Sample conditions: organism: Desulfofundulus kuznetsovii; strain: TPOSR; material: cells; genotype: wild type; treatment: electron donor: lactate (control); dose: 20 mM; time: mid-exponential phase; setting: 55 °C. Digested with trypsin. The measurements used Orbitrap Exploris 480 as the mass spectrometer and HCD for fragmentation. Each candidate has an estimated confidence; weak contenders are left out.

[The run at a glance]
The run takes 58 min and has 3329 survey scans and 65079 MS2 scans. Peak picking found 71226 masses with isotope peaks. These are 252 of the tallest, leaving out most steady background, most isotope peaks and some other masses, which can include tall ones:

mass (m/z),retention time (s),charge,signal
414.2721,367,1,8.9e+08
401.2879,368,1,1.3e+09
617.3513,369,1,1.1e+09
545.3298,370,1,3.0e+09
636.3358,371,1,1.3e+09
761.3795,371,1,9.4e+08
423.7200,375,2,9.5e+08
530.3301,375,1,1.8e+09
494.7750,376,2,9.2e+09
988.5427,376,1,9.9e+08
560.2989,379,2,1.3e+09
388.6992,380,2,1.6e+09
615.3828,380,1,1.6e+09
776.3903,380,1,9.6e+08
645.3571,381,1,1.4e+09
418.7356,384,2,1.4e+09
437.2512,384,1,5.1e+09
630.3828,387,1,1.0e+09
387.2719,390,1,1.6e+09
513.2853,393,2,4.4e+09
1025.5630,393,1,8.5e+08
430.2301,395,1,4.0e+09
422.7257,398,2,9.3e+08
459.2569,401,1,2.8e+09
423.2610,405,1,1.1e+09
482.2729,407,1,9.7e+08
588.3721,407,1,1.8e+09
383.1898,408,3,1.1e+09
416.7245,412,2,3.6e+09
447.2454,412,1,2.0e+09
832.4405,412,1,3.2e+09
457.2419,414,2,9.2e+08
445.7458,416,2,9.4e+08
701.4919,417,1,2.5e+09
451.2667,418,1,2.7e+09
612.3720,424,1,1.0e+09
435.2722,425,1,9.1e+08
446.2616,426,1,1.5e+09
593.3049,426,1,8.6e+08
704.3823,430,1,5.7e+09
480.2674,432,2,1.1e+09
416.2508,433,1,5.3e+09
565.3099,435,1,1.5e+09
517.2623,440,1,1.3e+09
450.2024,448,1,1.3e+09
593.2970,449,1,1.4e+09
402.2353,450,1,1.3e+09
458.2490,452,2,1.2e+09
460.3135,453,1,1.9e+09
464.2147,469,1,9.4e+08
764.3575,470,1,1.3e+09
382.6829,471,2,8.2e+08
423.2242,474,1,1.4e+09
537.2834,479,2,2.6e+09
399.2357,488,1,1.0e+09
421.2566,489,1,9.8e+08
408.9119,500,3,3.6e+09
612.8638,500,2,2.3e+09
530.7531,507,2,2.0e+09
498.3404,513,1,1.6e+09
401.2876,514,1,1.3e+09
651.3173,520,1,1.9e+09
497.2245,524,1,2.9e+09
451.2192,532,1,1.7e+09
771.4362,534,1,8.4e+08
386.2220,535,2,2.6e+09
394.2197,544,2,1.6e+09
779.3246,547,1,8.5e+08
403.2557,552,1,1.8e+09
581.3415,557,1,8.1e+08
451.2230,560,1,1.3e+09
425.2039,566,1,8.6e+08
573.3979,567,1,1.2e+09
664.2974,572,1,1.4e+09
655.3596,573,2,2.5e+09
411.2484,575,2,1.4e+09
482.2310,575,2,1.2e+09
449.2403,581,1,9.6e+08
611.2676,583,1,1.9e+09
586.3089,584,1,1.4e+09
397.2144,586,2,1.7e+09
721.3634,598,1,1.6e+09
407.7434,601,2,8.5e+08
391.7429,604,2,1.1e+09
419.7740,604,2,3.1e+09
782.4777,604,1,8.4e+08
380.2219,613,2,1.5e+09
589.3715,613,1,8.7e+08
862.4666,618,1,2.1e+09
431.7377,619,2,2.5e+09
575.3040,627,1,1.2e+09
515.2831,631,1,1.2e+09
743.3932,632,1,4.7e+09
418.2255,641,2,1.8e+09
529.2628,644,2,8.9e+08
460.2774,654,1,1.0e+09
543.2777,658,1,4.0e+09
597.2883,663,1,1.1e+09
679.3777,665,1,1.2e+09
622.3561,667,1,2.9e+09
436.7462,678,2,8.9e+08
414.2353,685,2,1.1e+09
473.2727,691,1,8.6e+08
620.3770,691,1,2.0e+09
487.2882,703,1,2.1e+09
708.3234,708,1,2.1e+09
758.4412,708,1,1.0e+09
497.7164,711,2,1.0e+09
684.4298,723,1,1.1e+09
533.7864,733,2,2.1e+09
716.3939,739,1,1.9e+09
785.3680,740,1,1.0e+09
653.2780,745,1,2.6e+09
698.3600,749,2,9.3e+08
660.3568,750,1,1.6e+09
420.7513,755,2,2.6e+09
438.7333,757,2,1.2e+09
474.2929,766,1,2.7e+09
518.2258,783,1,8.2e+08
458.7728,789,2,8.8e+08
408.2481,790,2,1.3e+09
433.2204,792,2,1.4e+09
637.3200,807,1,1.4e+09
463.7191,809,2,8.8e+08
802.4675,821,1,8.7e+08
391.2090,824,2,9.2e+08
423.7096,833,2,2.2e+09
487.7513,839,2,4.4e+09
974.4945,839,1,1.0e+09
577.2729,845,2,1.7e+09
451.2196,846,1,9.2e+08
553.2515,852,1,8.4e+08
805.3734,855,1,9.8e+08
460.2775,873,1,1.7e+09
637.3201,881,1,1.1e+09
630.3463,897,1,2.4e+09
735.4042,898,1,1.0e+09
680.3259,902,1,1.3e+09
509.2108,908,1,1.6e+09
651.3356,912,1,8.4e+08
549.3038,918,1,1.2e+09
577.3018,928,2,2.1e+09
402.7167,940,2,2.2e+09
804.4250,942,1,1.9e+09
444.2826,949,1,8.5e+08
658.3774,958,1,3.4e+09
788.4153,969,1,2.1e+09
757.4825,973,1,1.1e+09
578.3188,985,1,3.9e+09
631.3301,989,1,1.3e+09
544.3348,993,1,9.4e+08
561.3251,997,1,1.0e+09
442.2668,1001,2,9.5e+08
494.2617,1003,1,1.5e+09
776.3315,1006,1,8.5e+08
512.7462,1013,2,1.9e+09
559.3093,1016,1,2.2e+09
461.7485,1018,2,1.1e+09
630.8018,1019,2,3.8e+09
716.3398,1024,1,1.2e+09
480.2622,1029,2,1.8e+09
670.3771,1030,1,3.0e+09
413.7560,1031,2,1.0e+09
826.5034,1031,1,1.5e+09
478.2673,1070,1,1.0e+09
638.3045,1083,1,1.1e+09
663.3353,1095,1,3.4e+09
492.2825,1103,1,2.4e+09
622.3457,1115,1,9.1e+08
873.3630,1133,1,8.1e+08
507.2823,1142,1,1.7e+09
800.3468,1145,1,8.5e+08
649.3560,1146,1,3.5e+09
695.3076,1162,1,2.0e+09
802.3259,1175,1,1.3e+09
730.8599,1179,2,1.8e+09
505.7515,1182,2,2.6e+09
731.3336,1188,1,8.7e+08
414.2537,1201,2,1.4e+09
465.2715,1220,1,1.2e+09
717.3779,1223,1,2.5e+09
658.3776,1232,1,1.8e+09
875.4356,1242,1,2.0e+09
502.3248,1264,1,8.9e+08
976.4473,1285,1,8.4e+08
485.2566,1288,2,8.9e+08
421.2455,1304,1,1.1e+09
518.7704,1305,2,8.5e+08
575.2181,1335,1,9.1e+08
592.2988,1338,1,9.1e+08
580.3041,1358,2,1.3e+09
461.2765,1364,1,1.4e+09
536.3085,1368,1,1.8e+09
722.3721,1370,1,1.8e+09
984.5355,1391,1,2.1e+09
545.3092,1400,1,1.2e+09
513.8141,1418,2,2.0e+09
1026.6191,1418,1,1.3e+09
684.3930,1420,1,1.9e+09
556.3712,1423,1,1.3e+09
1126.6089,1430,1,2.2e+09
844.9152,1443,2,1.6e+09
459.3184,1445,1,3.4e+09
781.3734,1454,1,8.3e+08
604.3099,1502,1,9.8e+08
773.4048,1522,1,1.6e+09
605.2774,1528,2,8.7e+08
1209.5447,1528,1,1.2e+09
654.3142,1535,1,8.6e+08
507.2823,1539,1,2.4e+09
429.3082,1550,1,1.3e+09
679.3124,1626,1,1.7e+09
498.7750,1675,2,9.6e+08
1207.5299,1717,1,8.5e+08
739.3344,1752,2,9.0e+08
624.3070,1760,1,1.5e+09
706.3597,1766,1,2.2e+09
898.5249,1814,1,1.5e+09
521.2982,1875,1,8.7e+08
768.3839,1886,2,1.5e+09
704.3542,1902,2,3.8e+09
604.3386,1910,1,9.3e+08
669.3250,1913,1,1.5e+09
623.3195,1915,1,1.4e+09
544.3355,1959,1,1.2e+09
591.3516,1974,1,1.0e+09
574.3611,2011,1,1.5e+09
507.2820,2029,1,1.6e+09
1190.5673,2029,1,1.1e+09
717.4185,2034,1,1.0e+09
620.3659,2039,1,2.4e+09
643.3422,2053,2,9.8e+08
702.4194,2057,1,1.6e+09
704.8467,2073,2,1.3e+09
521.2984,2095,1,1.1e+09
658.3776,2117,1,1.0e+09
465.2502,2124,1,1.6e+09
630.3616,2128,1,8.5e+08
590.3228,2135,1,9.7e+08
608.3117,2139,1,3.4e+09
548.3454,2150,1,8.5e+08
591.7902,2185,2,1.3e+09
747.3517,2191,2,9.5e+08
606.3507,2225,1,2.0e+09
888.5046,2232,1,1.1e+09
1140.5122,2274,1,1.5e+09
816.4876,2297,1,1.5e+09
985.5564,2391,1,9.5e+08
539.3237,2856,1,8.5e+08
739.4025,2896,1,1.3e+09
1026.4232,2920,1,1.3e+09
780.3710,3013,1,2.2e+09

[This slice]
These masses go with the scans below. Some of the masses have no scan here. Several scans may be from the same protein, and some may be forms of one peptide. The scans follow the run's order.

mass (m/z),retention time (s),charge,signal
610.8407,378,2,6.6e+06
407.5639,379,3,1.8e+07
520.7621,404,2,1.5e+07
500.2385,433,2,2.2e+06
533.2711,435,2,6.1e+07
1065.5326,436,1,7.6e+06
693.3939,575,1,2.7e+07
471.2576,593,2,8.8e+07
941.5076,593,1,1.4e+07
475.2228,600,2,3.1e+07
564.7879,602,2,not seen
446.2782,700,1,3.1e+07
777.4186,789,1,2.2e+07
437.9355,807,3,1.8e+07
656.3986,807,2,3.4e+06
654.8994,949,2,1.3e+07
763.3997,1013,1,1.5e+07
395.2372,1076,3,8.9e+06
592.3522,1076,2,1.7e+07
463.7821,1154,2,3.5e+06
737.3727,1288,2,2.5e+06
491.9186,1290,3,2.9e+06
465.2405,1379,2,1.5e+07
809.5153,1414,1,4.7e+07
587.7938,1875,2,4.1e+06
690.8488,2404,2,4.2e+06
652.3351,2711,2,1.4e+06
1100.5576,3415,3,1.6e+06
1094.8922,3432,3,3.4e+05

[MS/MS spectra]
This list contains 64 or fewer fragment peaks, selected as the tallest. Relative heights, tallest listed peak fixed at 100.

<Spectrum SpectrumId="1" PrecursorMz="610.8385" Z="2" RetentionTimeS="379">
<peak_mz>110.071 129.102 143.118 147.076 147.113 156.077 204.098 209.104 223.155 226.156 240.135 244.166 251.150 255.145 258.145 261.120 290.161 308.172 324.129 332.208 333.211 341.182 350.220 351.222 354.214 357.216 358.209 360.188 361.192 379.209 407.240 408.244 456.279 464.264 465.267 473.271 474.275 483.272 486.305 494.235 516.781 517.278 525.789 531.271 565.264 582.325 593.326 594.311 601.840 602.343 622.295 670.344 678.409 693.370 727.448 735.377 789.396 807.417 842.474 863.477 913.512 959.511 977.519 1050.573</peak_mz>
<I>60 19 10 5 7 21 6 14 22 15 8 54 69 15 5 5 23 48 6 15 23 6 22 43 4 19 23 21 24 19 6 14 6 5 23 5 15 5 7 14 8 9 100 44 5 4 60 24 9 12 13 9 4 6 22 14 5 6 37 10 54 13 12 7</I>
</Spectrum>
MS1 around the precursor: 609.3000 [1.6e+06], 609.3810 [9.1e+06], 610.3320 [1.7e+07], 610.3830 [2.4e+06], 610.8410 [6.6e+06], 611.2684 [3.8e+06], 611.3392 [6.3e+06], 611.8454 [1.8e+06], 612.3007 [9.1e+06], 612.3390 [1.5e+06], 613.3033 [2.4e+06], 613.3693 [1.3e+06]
Ions assigned: {"y10 2+": 525.79, "IH internal": 251.15, "Imm-H": 110.07, "y2": 244.17, "y9": 913.51, "b3": 308.17, "y8": 842.47, "y3": 358.21, "b3-H2O": 290.16, "IH-CO internal": 223.16, "y7": 727.45, "y1-H2O": 129.10, "b4": 379.21, "y2-H2O": 226.16, "b5": 494.24, "b8": 735.38, "HA internal": 209.10, "b10-H2O": 959.51, "b7": 622.30, "b10": 977.52, "precursor-H2O 2+ M+1": 602.34, "a2": 143.12, "b9": 863.48, "precursor-H2O 2+": 601.84, "y10-NH3 2+": 517.28, "y10-H2O 2+": 516.78, "y4": 486.31, "y10": 1050.57, "y1": 147.11, "y3-NH3": 341.18, "HAD internal": 324.13, "y11 2+": 582.33}
Assignment: GIHADGALKNPK
ID confidence: very likely, 90%
Protein: Homocitrate synthase NifV (SAMN02745219_02409, A0A1M6IT90, Desulfofundulus thermosubterraneus)

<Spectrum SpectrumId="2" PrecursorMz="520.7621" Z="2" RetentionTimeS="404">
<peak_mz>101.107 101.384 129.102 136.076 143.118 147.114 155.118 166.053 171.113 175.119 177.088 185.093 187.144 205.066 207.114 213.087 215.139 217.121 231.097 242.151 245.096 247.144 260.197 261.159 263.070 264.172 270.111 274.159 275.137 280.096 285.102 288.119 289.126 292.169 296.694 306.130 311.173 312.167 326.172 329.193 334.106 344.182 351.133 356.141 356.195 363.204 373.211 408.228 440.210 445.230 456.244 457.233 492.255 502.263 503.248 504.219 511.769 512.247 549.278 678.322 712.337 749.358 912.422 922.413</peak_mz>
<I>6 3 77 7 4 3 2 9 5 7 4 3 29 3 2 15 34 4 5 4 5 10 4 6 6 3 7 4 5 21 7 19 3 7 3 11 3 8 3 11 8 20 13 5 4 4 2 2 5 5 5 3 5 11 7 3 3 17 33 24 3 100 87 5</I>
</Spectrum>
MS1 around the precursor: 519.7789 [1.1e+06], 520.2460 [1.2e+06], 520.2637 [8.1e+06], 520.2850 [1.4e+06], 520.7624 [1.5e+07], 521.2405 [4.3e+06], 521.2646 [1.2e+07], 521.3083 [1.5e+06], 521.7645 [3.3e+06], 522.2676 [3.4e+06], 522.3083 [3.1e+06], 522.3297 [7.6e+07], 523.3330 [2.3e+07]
Ions assigned: {"y7": 749.36, "y8": 912.42, "y5": 549.28, "y6": 678.32, "precursor-NH3 2+": 512.25, "y3": 329.19, "y3-NH3": 312.17, "y1": 175.12, "b2": 292.17, "Imm-Y": 136.08, "a1": 101.11, "b5 2+": 275.14, "b2-H2O": 274.16, "b3": 363.20, "b6": 712.34, "a2": 264.17}
Assignment: KYAEGYPGR
ID confidence: near certain, 99%
Protein: Serine hydroxymethyltransferase (glyA, A0A1M6HMU9, Desulfofundulus thermosubterraneus)

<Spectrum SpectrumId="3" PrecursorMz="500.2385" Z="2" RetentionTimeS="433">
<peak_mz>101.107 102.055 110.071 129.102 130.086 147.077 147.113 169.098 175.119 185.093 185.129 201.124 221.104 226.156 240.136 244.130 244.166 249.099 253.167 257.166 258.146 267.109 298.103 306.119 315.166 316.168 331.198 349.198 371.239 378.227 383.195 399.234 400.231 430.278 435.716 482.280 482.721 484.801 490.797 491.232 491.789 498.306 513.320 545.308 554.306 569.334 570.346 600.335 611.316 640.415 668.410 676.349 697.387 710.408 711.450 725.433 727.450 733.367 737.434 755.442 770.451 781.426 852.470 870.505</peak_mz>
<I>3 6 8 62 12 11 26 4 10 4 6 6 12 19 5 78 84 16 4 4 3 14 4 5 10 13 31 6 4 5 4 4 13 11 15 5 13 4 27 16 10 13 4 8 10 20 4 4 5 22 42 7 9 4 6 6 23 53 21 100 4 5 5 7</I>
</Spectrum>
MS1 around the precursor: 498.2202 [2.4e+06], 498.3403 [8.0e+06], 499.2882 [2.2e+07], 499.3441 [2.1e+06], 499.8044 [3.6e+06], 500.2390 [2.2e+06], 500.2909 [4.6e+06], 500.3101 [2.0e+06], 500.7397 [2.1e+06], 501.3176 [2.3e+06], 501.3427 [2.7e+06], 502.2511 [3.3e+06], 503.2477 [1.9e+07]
Ions assigned: {"y7": 733.37, "b2-H2O": 249.10, "precursor-H2O 2+": 491.23, "y8 2+": 435.72, "b2": 267.11, "y4": 430.28, "y1": 175.12, "y5": 545.31, "Imm-H": 110.07, "y6": 676.35, "a1": 102.06, "b3-H2O": 306.12}
Assignment: EHGMDAAIR
ID confidence: very likely, 95%
Protein: Cytosolic protein (GFC01_06780, A0A6N7IPJ2, Desulfofundulus thermobenzoicus)

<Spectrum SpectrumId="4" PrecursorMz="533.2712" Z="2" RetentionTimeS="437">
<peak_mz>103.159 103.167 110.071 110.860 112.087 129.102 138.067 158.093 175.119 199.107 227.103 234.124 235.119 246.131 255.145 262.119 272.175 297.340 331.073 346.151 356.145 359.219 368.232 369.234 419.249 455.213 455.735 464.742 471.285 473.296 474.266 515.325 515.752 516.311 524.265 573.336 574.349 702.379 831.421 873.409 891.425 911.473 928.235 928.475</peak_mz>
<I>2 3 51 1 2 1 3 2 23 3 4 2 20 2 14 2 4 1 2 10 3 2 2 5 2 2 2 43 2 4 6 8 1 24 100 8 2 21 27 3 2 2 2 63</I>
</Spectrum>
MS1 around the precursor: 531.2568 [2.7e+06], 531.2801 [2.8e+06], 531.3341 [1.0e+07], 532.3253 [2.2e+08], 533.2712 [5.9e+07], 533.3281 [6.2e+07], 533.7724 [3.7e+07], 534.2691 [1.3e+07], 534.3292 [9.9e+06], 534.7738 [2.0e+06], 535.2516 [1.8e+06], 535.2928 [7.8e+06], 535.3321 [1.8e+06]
Ions assigned: {"precursor-H2O 2+": 524.27, "y8": 928.48, "Imm-H": 110.07, "y8 2+": 464.74, "y7": 831.42, "y1": 175.12, "y6": 702.38, "b2": 235.12, "b3-H2O": 346.15, "y5": 573.34, "y4": 474.27, "PE internal": 227.10, "PEE internal": 356.15, "PE-CO internal": 199.11, "b8-H2O": 873.41, "y8-H2O 2+": 455.74, "b8": 891.43, "Imm-R-NH3": 112.09, "PEEV internal": 455.21, "y1-NH3": 158.09}
Assignment: HPEEVGLER
ID confidence: near certain, 99%
Protein: Homocitrate synthase NifV (SAMN02745219_02409, A0A1M6IT90, Desulfofundulus thermosubterraneus)

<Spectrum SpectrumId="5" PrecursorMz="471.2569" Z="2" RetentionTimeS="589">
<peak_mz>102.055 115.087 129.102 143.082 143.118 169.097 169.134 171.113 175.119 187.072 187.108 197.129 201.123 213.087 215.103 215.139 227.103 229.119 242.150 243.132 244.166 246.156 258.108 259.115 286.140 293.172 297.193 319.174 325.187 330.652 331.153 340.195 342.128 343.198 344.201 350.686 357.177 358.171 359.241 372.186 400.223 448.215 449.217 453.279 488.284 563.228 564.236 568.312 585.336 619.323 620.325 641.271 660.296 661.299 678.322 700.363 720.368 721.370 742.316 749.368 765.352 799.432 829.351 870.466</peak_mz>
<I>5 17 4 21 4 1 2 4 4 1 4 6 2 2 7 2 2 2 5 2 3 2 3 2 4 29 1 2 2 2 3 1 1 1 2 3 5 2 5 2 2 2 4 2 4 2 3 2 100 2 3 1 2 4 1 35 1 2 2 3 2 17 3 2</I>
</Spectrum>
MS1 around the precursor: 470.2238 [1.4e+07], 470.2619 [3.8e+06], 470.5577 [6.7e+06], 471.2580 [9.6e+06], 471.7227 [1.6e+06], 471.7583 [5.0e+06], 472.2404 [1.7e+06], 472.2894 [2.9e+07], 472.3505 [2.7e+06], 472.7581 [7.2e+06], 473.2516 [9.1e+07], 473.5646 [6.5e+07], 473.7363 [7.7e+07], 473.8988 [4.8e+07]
Ions assigned: {"y5": 585.34, "y6": 700.36, "y5 2+": 293.17, "b2": 143.08, "y7": 799.43, "a2": 115.09, "VD internal": 215.10, "b3": 242.15, "y3": 359.24, "b4": 357.18, "Imm-E": 102.06, "y4": 488.28, "VD-CO internal": 187.11, "y1": 175.12, "AV-CO internal": 143.12, "AV internal": 171.11, "AVD internal": 286.14, "y6 2+": 350.69, "y8": 870.47, "y5-NH3": 568.31, "PE internal": 227.10, "y2": 246.16, "DP internal": 213.09, "EI internal": 243.13, "y7 2+": 400.22, "EI-CO internal": 215.14, "DPE internal": 342.13}
Assignment: AAVDPEIAR
ID confidence: near certain, 99%
Protein: Serine hydroxymethyltransferase (glyA, A0A1M6HMU9, Desulfofundulus thermosubterraneus)

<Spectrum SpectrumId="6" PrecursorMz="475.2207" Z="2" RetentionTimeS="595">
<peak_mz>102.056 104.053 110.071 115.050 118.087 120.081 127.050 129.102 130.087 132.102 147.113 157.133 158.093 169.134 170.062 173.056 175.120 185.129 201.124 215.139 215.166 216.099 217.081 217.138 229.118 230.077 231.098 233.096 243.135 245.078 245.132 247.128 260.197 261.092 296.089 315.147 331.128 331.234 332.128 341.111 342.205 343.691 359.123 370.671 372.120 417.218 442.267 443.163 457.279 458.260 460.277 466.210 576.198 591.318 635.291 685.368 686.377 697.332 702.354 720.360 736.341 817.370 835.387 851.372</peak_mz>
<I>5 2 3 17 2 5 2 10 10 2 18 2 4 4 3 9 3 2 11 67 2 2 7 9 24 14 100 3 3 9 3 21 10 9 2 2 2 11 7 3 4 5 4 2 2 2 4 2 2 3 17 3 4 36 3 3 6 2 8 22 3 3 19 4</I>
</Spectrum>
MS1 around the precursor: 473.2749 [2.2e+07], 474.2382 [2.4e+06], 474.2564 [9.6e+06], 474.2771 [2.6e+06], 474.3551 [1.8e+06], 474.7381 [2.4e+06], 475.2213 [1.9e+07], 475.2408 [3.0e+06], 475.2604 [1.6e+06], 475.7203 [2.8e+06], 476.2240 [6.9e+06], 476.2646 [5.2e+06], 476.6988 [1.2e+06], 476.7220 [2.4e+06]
Ions assigned: {"y5": 591.32, "y6": 720.36, "y7": 835.39, "y1": 147.11, "b2": 115.05, "y4": 460.28, "b3": 230.08, "y3": 331.23, "y1-H2O": 129.10, "y2": 260.20, "y1-NH3": 130.09, "y6-H2O": 702.35, "MEA internal": 332.13, "Imm-E": 102.06, "y4-H2O": 442.27, "b4": 359.12, "precursor-H2O 2+": 466.21, "y7-H2O": 817.37, "b4-H2O": 341.11, "a4": 331.13, "Imm-M": 104.05}
Assignment: GGDEMEAIK
ID confidence: near certain, 99%
Protein: Homocitrate synthase NifV (SAMN02745219_02409, A0A1M6IT90, Desulfofundulus thermosubterraneus)

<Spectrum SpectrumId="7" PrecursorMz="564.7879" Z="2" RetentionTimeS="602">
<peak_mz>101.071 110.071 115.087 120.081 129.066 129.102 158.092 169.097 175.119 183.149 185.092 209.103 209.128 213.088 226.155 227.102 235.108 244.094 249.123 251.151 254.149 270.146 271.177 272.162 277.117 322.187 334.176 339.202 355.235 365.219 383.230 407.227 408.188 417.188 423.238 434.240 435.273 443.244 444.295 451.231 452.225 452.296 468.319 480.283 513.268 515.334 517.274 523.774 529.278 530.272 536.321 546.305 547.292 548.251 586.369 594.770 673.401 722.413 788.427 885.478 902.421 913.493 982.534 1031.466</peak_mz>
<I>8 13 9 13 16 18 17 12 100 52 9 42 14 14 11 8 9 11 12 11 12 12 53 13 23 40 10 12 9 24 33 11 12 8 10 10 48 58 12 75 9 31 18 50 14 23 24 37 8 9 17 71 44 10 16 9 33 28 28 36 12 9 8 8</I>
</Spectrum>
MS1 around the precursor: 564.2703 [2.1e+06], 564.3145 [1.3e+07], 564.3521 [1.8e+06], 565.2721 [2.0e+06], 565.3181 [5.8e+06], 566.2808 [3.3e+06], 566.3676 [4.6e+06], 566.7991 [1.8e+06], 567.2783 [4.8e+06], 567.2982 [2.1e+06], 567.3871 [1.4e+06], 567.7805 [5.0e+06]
Ions assigned: {"y1": 175.12, "y9 2+": 443.24, "y9": 885.48, "y7": 673.40, "y8": 788.43, "y5": 515.33, "y1-NH3": 158.09, "y6": 586.37, "b2": 129.07, "y4": 444.30, "b3": 244.09, "y9-H2O 2+": 434.24, "a2": 101.07}
Assignment: GADPDSAAAVVR
ID confidence: near certain, 99%
Protein: Dihydroorotate dehydrogenase (pyrD, A0A1M6BSI0, Desulfofundulus thermosubterraneus)

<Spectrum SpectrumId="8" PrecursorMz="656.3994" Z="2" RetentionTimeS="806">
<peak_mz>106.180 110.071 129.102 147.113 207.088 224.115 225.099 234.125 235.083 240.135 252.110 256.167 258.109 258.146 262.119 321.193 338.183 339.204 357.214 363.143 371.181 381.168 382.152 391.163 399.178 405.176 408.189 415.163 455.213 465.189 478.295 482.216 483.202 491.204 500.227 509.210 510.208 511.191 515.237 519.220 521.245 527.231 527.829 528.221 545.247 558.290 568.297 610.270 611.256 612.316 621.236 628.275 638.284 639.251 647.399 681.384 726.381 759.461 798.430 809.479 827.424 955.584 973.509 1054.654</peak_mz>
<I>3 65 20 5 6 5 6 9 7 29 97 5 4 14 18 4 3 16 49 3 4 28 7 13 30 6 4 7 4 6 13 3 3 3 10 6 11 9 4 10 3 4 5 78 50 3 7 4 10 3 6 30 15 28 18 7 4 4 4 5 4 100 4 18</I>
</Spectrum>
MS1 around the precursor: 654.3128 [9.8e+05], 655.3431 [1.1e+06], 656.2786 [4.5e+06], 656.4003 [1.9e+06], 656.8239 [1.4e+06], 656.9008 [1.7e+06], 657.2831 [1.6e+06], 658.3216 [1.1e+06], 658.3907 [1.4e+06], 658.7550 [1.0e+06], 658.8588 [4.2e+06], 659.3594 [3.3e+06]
Ions assigned: {"y8": 955.58, "b3": 357.21, "b2-H2O": 240.14, "y1-H2O": 129.10, "y9": 1054.65, "precursor-H2O 2+": 647.40, "b3-H2O": 339.20, "b2": 258.15, "y8 2+": 478.30, "PVEEI internal": 568.30, "PVEEIL internal": 681.38, "y9 2+": 527.83, "y1": 147.11, "PVEE internal": 455.21, "y6": 759.46}
Assignment: EKVPVEEILKK
ID confidence: very likely, 90%
Protein: Phosphomethylpyrimidine synthase (thiC, A0A1M6JLY2, Desulfofundulus thermosubterraneus)

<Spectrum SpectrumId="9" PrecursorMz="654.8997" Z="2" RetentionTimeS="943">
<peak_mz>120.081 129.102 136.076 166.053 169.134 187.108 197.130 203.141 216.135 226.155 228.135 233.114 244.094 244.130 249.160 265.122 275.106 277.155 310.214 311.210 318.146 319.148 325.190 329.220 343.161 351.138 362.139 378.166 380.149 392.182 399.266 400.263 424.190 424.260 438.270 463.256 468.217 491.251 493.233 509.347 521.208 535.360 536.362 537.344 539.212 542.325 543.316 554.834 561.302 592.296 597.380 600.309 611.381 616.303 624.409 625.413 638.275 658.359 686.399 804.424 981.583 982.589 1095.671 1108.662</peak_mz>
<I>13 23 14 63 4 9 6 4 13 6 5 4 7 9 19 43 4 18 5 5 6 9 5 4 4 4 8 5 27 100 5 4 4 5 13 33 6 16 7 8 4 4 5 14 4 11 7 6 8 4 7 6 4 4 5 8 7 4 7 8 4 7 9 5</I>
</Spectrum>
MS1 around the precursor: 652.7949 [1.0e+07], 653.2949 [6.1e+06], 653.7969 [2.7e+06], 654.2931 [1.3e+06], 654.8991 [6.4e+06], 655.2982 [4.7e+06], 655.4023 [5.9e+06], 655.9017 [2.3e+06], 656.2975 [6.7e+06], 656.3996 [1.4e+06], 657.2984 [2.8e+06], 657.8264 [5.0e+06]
Ions assigned: none made
Assignment: unassigned

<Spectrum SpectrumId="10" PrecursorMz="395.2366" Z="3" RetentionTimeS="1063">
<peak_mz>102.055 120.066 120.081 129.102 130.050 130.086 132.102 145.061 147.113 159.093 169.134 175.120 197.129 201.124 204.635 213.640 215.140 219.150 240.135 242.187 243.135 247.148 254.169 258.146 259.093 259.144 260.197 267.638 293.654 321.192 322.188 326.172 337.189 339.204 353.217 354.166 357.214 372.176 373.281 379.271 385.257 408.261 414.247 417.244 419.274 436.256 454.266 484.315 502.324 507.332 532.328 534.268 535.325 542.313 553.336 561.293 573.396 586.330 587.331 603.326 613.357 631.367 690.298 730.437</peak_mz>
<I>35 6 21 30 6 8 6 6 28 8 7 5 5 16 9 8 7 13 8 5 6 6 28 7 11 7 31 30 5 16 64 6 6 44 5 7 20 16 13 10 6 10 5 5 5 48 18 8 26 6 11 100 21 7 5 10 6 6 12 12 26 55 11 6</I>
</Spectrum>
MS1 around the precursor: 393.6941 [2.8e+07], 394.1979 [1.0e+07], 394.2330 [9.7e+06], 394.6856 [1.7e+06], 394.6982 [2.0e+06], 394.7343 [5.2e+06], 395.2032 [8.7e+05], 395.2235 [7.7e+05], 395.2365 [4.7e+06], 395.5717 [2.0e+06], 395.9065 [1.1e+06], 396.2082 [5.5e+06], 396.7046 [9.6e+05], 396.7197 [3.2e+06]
Compared with scan 8, this peptide measures about 128.10 Da lighter. Shared peaks include scan 8's b2, b3 and y1. Shifted by that mass, divided by the ion's charge: that scan's y6 to 631.37 (y5 here), y8 2+ to 414.25 (y7 2+ here).
Ions assigned: {"y5": 631.37, "b4-H2O": 436.26, "b3-H2O": 339.20, "a1": 102.06, "y2": 260.20, "y1-H2O": 129.10, "y1": 147.11, "y5-H2O": 613.36, "y4": 502.32, "b5-H2O": 535.33, "b3": 357.21, "b4": 454.27, "EEI internal": 372.18, "y3": 373.28, "EE internal": 259.09, "y1-NH3": 130.09, "b2-H2O": 240.14, "y4-H2O": 484.32, "b2": 258.15, "VP-CO internal": 169.13, "EI-CO internal": 215.14, "EEI-H2O internal": 354.17, "EI internal": 243.14, "PVE internal": 326.17, "y6": 730.44, "VP internal": 197.13, "b5": 553.34, "y2-H2O": 242.19, "y7 2+": 414.25}
Assignment: EKVPVEEILK
ID confidence: near certain, 99%
Protein: Phosphomethylpyrimidine synthase (thiC, A0A1M6JLY2, Desulfofundulus thermosubterraneus)

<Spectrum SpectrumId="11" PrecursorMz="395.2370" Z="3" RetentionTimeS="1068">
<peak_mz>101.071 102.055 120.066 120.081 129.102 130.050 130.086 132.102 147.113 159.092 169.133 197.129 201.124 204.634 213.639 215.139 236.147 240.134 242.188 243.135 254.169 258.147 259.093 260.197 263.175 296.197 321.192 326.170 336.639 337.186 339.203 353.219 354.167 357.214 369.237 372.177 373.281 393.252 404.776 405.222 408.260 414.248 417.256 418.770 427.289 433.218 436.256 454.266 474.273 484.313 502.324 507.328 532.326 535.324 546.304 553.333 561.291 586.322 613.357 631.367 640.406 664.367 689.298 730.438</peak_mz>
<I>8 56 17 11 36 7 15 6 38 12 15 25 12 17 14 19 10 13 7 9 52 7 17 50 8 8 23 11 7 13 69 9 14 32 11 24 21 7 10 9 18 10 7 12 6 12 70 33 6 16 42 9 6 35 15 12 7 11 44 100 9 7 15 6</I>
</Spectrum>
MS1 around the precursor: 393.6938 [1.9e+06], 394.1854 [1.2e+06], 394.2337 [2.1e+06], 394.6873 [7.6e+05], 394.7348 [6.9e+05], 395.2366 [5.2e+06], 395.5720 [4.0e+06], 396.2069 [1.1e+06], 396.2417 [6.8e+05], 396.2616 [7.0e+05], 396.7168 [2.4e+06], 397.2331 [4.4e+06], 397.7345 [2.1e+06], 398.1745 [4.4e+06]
The same precursor as scan 10 and at about the same time. Shared peaks include scan 10's b5, y1, y2, y3, y4, y5, y6 and y7 2+.
Ions assigned: {"y5": 631.37, "b4-H2O": 436.26, "b3-H2O": 339.20, "a1": 102.06, "y2": 260.20, "y5-H2O": 613.36, "y4": 502.32, "y1": 147.11, "y1-H2O": 129.10, "b5-H2O": 535.32, "b4": 454.27, "b3": 357.21, "VP internal": 197.13, "EEI internal": 372.18, "y3": 373.28, "EI-CO internal": 215.14, "EE internal": 259.09, "y4-H2O": 484.31, "VP-CO internal": 169.13, "y1-NH3": 130.09, "EEI-H2O internal": 354.17, "b2-H2O": 240.13, "b5": 553.33, "PVE internal": 326.17, "y7 2+": 414.25, "EI internal": 243.14, "VPV internal": 296.20, "y2-H2O": 242.19, "b2": 258.15, "b6-H2O": 664.37, "y6": 730.44}
Assignment: EKVPVEEILK
ID confidence: near certain, 99%
Protein: Phosphomethylpyrimidine synthase (thiC, A0A1M6JLY2, Desulfofundulus thermosubterraneus)

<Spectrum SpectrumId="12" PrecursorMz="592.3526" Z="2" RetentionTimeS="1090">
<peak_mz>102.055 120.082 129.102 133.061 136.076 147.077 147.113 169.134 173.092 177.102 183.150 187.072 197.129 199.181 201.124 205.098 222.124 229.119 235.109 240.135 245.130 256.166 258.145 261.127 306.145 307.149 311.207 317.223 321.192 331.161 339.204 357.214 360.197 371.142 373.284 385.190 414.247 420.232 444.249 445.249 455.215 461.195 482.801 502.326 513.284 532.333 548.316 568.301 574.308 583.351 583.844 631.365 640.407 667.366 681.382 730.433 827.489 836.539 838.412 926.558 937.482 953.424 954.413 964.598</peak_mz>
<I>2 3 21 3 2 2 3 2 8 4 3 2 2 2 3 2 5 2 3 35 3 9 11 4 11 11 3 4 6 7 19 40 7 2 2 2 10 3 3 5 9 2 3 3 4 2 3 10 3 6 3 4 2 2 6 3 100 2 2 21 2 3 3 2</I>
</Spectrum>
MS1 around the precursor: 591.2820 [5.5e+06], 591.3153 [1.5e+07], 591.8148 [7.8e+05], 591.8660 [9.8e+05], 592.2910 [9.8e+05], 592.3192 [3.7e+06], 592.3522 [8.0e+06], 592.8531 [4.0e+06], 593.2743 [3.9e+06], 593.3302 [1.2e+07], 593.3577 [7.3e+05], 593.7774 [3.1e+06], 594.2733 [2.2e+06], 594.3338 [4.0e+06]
Same neutral mass as scan 11, at another charge and at about the same time. Recurring here: that scan's b2, b3, y1, y3, y4, y5, y6 and y7 2+.
Ions assigned: {"y7": 827.49, "b3": 357.21, "b2-H2O": 240.14, "y1-H2O": 129.10, "y8": 926.56, "b3-H2O": 339.20, "b2": 258.15, "y7 2+": 414.25, "PVEEI internal": 568.30, "PVEE internal": 455.22, "precursor-H2O 2+": 583.35, "PVEEIL internal": 681.38, "y5": 631.37, "y6": 730.43, "y1": 147.11, "precursor-NH3 2+": 583.84, "VE-CO internal": 201.12, "y4": 502.33, "VP-CO internal": 169.13, "VP internal": 197.13, "a1": 102.06, "VE internal": 229.12, "y3": 373.28}
Assignment: EKVPVEEILK
ID confidence: near certain, 99%
Protein: Phosphomethylpyrimidine synthase (thiC, A0A1M6JLY2, Desulfofundulus thermosubterraneus)

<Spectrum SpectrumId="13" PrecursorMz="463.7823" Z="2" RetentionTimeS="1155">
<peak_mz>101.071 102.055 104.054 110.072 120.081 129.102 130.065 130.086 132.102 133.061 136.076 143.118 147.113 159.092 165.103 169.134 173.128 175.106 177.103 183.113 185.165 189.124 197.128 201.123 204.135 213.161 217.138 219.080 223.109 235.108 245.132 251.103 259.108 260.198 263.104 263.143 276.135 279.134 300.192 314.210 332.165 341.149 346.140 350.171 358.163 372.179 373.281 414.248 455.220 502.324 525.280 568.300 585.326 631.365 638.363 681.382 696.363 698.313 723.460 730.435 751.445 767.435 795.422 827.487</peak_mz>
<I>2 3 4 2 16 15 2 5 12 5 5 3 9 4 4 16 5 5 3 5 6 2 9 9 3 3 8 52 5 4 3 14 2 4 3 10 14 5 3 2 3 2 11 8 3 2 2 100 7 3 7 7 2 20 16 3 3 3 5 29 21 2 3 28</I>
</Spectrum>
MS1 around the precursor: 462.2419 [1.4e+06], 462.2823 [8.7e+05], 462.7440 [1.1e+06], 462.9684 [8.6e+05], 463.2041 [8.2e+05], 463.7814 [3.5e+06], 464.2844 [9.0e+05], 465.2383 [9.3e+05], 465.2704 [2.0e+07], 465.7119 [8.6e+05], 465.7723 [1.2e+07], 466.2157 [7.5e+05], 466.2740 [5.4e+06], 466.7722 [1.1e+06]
Against scan 10, the neutral mass is about 257.14 Da lighter. Shared peaks include scan 10's y1, y2, y3, y4, y5, y6 and y7 2+. Shifted by that mass: scan 10's b4 to 197.13 (b2 here).
Ions assigned: {"y7 2+": 414.25, "y6": 730.44, "y7": 827.49, "y5": 631.37, "a2": 169.13, "y1-H2O": 129.10, "b2": 197.13, "y1": 147.11, "PVEEI internal": 568.30, "y1-NH3": 130.09, "y2": 260.20, "y4": 502.32, "Imm-E": 102.06, "PVEEIL internal": 681.38, "VEE internal": 358.16, "EEI internal": 372.18, "y3": 373.28}
Assignment: VPVEEILK
ID confidence: near certain, 99%
Protein: Phosphomethylpyrimidine synthase (thiC, A0A1M6JLY2, Desulfofundulus thermosubterraneus)

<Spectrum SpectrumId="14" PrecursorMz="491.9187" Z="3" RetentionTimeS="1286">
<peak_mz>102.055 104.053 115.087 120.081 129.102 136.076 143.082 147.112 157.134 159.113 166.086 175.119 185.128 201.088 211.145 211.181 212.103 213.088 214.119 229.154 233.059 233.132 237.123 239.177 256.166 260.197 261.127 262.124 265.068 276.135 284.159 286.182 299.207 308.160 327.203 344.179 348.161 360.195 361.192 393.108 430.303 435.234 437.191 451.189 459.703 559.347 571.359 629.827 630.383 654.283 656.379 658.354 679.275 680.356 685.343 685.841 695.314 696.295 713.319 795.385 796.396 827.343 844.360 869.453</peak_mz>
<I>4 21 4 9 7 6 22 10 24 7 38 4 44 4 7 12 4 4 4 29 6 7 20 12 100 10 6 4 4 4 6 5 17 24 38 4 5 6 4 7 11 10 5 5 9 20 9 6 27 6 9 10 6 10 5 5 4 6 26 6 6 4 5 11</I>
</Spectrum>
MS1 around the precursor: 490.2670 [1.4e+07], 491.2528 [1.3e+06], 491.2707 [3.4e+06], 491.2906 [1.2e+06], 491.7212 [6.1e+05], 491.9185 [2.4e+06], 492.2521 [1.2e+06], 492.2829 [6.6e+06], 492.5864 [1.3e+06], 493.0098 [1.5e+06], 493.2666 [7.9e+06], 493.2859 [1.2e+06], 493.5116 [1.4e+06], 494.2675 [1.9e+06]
Ions assigned: {"y6": 630.38, "b6": 713.32, "Imm-M": 104.05, "y5": 559.35, "y4": 430.30, "y12 2+": 680.36, "y2": 260.20, "y1": 147.11, "y1-H2O": 129.10, "b6-NH3": 696.30, "y11 2+": 629.83, "b7": 844.36, "b6-H2O 2+": 348.16, "b7-NH3": 827.34, "Imm-E": 102.06, "b6-H2O": 695.31}
Assignment: NTRPEDMAEAVLK
ID confidence: near certain, 99%
Protein: Acetyl-CoA acetyltransferase (SAMN02745219_01817, A0A1M6GSN5, Desulfofundulus thermosubterraneus)

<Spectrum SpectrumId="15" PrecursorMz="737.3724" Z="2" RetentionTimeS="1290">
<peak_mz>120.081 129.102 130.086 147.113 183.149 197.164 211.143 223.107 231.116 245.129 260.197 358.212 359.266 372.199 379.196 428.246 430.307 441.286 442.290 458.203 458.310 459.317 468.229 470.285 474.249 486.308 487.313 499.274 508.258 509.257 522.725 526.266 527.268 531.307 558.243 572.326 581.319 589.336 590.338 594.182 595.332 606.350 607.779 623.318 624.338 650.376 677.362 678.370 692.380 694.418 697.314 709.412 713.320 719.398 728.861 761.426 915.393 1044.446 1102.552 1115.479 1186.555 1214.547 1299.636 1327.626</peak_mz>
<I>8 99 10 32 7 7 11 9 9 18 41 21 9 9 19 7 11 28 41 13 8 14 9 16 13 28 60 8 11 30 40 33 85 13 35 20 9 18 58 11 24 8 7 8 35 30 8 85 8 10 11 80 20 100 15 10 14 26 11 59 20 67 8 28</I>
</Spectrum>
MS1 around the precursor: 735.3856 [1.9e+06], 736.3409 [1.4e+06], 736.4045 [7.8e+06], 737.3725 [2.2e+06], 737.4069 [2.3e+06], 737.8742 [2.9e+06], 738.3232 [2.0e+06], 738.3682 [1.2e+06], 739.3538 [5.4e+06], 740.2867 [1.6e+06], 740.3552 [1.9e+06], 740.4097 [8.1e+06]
Same neutral mass as scan 14, in a different charge state and at about the same time. Recurring here: scan 14's b6, y1, y2 and y4.
Ions assigned: {"y1-H2O": 129.10, "b11": 1214.55, "b10": 1115.48, "y2": 260.20, "b9 2+": 522.73, "b10 2+": 558.24, "y1": 147.11, "b12": 1327.63, "b9": 1044.45, "a11": 1186.56, "b6": 713.32, "precursor-NH3 2+": 728.86, "b8": 915.39, "b8 2+": 458.20, "y10": 1102.55, "y4": 430.31, "y1-NH3": 130.09, "y7": 761.43, "b3": 372.20, "y3": 359.27, "a12": 1299.64, "b11 2+": 607.78}
Assignment: NTRPEDMAEAVLK
ID confidence: near certain, 99%
Protein: Acetyl-CoA acetyltransferase (SAMN02745219_01817, A0A1M6GSN5, Desulfofundulus thermosubterraneus)

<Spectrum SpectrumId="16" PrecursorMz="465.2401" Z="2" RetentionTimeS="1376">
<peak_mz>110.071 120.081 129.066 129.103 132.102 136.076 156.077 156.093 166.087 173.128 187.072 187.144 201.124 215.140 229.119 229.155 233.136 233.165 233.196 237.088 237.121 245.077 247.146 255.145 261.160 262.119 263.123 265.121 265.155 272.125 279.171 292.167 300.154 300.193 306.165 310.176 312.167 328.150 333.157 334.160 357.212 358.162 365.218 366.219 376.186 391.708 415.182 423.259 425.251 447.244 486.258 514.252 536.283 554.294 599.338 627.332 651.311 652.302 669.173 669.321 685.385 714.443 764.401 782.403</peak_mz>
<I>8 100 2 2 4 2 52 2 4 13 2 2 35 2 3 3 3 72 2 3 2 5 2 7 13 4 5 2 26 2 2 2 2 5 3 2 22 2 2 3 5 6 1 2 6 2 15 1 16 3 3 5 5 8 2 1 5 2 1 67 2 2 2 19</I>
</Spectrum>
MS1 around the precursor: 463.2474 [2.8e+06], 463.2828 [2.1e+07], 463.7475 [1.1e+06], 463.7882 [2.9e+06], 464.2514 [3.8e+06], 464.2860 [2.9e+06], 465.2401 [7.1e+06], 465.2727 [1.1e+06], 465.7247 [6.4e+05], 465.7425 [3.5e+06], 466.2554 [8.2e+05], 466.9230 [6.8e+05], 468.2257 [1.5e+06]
Ions assigned: {"Imm-F": 120.08, "a2": 233.17, "y6": 669.32, "y1": 156.08, "LD-CO internal": 201.12, "y3": 312.17, "y7": 782.40, "y4": 425.25, "DELG internal": 415.18, "b2": 261.16, "y5": 554.29, "Imm-H": 110.07, "y2": 255.15, "LDE internal": 358.16, "b3": 376.19, "y6-H2O": 651.31, "y5-H2O": 536.28, "DE internal": 245.08, "LD internal": 229.12, "y7-H2O": 764.40, "y7 2+": 391.71, "ELG internal": 300.15}
Assignment: FLDELGVH
ID confidence: toss-up, 50%
Not ruled out: FLDEIGVH (toss-up, 50%)
Protein: Homocitrate synthase NifV (SAMN02745219_02409, A0A1M6IT90, Desulfofundulus thermosubterraneus)

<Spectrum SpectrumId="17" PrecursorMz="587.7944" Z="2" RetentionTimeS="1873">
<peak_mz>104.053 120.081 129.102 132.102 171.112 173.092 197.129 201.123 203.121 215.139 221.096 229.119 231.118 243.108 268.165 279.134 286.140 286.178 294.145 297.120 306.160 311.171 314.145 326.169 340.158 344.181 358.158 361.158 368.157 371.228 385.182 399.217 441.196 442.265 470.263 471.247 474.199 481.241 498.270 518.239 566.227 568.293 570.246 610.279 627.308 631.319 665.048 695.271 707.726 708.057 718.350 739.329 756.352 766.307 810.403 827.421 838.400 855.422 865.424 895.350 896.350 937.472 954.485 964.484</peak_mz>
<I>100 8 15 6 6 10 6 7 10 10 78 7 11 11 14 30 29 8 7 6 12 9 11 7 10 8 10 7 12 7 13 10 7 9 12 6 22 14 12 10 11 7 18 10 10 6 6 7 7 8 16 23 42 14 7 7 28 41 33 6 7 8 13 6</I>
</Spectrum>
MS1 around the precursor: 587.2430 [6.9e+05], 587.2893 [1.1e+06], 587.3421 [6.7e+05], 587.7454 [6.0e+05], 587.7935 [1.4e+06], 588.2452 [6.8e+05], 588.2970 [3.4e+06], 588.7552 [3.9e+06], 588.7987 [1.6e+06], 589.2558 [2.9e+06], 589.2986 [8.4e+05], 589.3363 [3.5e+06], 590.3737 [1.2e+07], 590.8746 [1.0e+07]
Ions assigned: {"Imm-M": 104.05, "y2": 221.10, "b8": 756.35, "b9": 855.42, "b9-NH3": 838.40, "b8-NH3": 739.33, "b6-NH3": 481.24, "b5": 385.18, "b10": 954.49, "b6": 498.27, "b5-NH3": 368.16, "b4": 314.15, "b3": 243.11, "b7-NH3": 610.28, "EEV internal": 358.16, "b7": 627.31, "b10-NH3": 937.47, "a9": 827.42, "EV internal": 229.12, "EV-CO internal": 201.12, "LEEV internal": 471.25, "b4-NH3": 297.12}
Assignment: AGNAALEEVVMA
ID confidence: likely, 65%
Not ruled out: AGNAAIEEVVMA (long shot, 35%)
Protein: Homocitrate synthase NifV (SAMN02745219_02409, A0A1M6IT90, Desulfofundulus thermosubterraneus)

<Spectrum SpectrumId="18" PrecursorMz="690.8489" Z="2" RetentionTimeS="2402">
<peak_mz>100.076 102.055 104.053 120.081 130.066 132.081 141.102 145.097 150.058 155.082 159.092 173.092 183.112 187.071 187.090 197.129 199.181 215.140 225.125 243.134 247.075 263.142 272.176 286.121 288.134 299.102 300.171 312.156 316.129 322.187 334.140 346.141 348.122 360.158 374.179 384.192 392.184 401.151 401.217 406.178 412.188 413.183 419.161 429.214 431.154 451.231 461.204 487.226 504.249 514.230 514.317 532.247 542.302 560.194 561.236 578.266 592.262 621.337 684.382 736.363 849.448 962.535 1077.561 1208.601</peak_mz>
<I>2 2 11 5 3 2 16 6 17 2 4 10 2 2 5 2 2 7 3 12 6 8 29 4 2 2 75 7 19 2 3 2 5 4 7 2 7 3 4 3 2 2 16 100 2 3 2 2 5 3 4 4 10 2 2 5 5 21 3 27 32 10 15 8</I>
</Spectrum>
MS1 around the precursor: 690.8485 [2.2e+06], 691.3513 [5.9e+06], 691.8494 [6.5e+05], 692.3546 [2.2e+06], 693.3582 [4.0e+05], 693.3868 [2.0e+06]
Ions assigned: {"y7": 849.45, "y6": 736.36, "y5": 621.34, "b4": 419.16, "y9": 1077.56, "Imm-M": 104.05, "y8": 962.54, "b2": 173.09, "y10": 1208.60, "a2": 145.10, "Imm-F": 120.08, "a5": 504.25, "TMD internal": 348.12, "b3-H2O": 286.12, "b5": 532.25, "MDI internal": 360.16, "y3": 451.23, "b4-H2O": 401.15, "b5-H2O": 514.23, "Imm-E": 102.06, "y2": 322.19, "b2-H2O": 155.08, "TMDI internal": 461.20}
Assignment: ATMDIIDGIERF
ID confidence: near certain, 99%
Protein: Dihydroorotate dehydrogenase (pyrD, A0A1M6BSI0, Desulfofundulus thermosubterraneus)

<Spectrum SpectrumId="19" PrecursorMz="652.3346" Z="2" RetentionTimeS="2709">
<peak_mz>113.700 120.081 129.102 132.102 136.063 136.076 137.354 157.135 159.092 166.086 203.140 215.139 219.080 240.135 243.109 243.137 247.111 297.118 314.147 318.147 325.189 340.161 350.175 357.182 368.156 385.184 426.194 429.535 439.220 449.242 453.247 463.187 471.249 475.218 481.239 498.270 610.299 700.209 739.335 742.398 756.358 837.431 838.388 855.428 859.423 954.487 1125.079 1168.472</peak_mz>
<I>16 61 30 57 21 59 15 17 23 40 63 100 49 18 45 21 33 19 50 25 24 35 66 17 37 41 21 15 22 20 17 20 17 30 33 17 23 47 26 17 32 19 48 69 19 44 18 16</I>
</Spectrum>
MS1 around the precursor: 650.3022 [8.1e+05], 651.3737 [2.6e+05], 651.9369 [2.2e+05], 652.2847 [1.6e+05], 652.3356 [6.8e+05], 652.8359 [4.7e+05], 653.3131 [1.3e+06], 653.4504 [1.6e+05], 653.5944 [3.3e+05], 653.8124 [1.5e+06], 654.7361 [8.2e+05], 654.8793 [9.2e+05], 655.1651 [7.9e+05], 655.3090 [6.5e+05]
Ions assigned: {"LE-CO internal": 215.14, "b9": 855.43, "y3": 350.18, "y2": 203.14, "y1": 132.10, "b4": 314.15, "M[Oxidation]A internal": 219.08, "b9-NH3": 838.39, "b3": 243.11, "b10": 954.49, "b5": 385.18, "b5-NH3": 368.16, "b6-NH3": 481.24, "VM[Oxidation] internal": 247.11, "b8": 756.36, "b8-NH3": 739.34, "VM[Oxidation]A internal": 318.15, "LE internal": 243.14, "y4": 449.24, "b4-NH3": 297.12, "LEEV internal": 471.25, "y7-CH4SO": 742.40, "b6": 498.27}
Assignment: AGNAALEEVVM[Oxidation]AL
ID confidence: likely, 65%
Not ruled out: AGNAAIEEVVM[Oxidation]AL (long shot, 35%)
Protein: Homocitrate synthase NifV (SAMN02745219_02409, A0A1M6IT90, Desulfofundulus thermosubterraneus)

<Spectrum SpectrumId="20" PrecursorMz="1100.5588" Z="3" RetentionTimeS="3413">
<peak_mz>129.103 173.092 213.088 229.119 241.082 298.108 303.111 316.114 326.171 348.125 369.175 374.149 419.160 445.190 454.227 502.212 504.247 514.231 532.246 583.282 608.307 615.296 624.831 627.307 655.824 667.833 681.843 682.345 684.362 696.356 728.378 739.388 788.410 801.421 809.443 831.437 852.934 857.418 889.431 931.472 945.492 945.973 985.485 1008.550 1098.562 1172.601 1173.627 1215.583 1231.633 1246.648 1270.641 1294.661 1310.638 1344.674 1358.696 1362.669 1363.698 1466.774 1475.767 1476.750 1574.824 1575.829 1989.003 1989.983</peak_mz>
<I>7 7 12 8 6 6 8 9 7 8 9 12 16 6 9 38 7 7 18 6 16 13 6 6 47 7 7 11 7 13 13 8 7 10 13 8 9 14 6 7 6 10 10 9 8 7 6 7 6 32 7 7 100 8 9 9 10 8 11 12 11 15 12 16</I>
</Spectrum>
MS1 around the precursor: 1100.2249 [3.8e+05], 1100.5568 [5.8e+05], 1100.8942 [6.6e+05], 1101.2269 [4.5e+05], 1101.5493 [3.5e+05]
Ions assigned: {"y12": 1310.64, "y12 2+": 655.82, "y5": 502.21, "y12-CH4SO": 1246.65, "b5": 532.25, "b4": 419.16, "b11 2+": 608.31, "b14 M+1": 1575.83, "y8": 857.42, "y6": 615.30, "y13-H2O 2+": 696.36, "y7": 728.38, "b18": 1989.00, "PD internal": 213.09, "y3": 374.15, "b14": 1574.82, "b12 2+ M+1": 682.35, "b13": 1475.77, "y9": 985.49, "b12": 1362.67, "EEG internal": 316.11, "GVPD internal": 369.18, "PDIQ internal": 454.23, "y10": 1098.56, "b12-H2O": 1344.67, "DI internal": 229.12, "y2": 303.11, "TMD internal": 348.13, "b5-H2O": 514.23, "a5": 504.25, "b12 2+": 681.84, "b2": 173.09, "b11": 1215.58, "PDI internal": 326.17, "y4": 445.19, "b6-H2O": 627.31}
Assignment: ATMDIIDGIERFLVEEGVPDIQELIGAAHM[Oxidation] at M+1
ID confidence: likely, 70%
Not ruled out: ATMDIIDGIERFLVEEGVPDIQELIGAAH[Oxidation]M at M+1 (long shot, 20%)
Protein: Dihydroorotate dehydrogenase (pyrD, A0A1M6BSI0, Desulfofundulus thermosubterraneus)

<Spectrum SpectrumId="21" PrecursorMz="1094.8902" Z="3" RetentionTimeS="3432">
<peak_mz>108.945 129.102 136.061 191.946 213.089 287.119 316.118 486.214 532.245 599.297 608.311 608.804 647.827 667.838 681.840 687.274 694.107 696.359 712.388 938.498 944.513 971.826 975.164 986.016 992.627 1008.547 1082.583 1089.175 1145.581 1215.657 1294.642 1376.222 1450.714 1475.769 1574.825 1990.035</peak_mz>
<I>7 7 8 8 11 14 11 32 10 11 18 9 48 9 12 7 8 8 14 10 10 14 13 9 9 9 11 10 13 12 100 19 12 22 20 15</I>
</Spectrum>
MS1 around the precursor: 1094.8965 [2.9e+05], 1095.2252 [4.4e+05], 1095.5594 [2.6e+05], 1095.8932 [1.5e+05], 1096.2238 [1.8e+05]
Ions assigned: {"y12": 1294.64, "y12 2+": 647.83, "y5": 486.21, "b13": 1475.77, "b14": 1574.83, "y25 2+": 1376.22, "b11 2+": 608.31, "y7": 712.39, "y2": 287.12, "b12 2+": 681.84, "y14": 1450.71, "EEG internal": 316.12, "PD internal": 213.09, "y10": 1082.58, "y6": 599.30, "b5": 532.25, "b18-H2O 2+": 986.02, "PDIQEL internal": 696.36}
Assignment: ATMDIIDGIERFLVEEGVPDIQELIGAAHM
ID confidence: very likely, 90%
Protein: Dihydroorotate dehydrogenase (pyrD, A0A1M6BSI0, Desulfofundulus thermosubterraneus)

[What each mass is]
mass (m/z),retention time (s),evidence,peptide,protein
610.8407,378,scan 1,GIHADGALKNPK,Homocitrate synthase NifV (A0A1M6IT90)
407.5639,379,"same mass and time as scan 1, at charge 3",GIHADGALKNPK,Homocitrate synthase NifV (A0A1M6IT90)
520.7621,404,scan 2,KYAEGYPGR,glyA
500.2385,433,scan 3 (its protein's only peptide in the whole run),EHGMDAAIR,Cytosolic protein (A0A6N7IPJ2) (rests on one peptide)
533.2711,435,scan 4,HPEEVGLER,Homocitrate synthase NifV (A0A1M6IT90)
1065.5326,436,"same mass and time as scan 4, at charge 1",HPEEVGLER,Homocitrate synthase NifV (A0A1M6IT90)
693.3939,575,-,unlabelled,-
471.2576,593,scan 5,AAVDPEIAR,glyA
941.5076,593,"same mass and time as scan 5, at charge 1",AAVDPEIAR,glyA
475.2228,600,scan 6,GGDEMEAIK,Homocitrate synthase NifV (A0A1M6IT90)
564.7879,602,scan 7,GADPDSAAAVVR,pyrD
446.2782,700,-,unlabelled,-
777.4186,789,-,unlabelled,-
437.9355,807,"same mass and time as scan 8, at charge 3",EKVPVEEILKK,thiC
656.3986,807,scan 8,EKVPVEEILKK,thiC
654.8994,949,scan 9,unlabelled,-
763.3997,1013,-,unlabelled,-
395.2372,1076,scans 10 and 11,EKVPVEEILK,thiC
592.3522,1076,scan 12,EKVPVEEILK,thiC
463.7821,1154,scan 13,VPVEEILK,thiC
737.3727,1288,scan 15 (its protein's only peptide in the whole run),NTRPEDMAEAVLK,Acetyl-CoA acetyltransferase (A0A1M6GSN5) (rests on one peptide)
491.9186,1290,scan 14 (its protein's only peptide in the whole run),NTRPEDMAEAVLK,Acetyl-CoA acetyltransferase (A0A1M6GSN5) (rests on one peptide)
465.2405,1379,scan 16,FLDELGVH (I or L uncertain),Homocitrate synthase NifV (A0A1M6IT90)
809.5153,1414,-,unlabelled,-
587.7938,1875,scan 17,AGNAALEEVVMA (I or L uncertain),Homocitrate synthase NifV (A0A1M6IT90)
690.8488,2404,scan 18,ATMDIIDGIERF,pyrD
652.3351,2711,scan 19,AGNAALEEVVM[Oxidation]AL (I or L uncertain),Homocitrate synthase NifV (A0A1M6IT90)
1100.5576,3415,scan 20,ATMDIIDGIERFLVEEGVPDIQELIGAAHM[Oxidation] at M+1 (site uncertain),pyrD
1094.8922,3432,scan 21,ATMDIIDGIERFLVEEGVPDIQELIGAAHM,pyrD

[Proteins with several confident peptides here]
- Scans 1, 4, 6, 16, 17 and 19: 6 peptides of Homocitrate synthase NifV (SAMN02745219_02409, A0A1M6IT90, Desulfofundulus thermosubterraneus). These scans cover residues 47-54, 64-72, 241-253, 300-311 and 317-325 of its 388 residues.
- Scans 2 and 5: 2 peptides of Serine hydroxymethyltransferase (glyA, A0A1M6HMU9, Desulfofundulus thermosubterraneus). These scans cover residues 8-16 and 53-61 of its 413 residues.
- Scans 7, 18, 20 and 21: 3 peptides of Dihydroorotate dehydrogenase (pyrD, A0A1M6BSI0, Desulfofundulus thermosubterraneus). These scans cover residues 143-154 and 276-305 of its 305 residues.
- Scans 8, 10, 11, 12 and 13: 3 peptides of Phosphomethylpyrimidine synthase (thiC, A0A1M6JLY2, Desulfofundulus thermosubterraneus). These scans cover residues 23-33 of its 433 residues.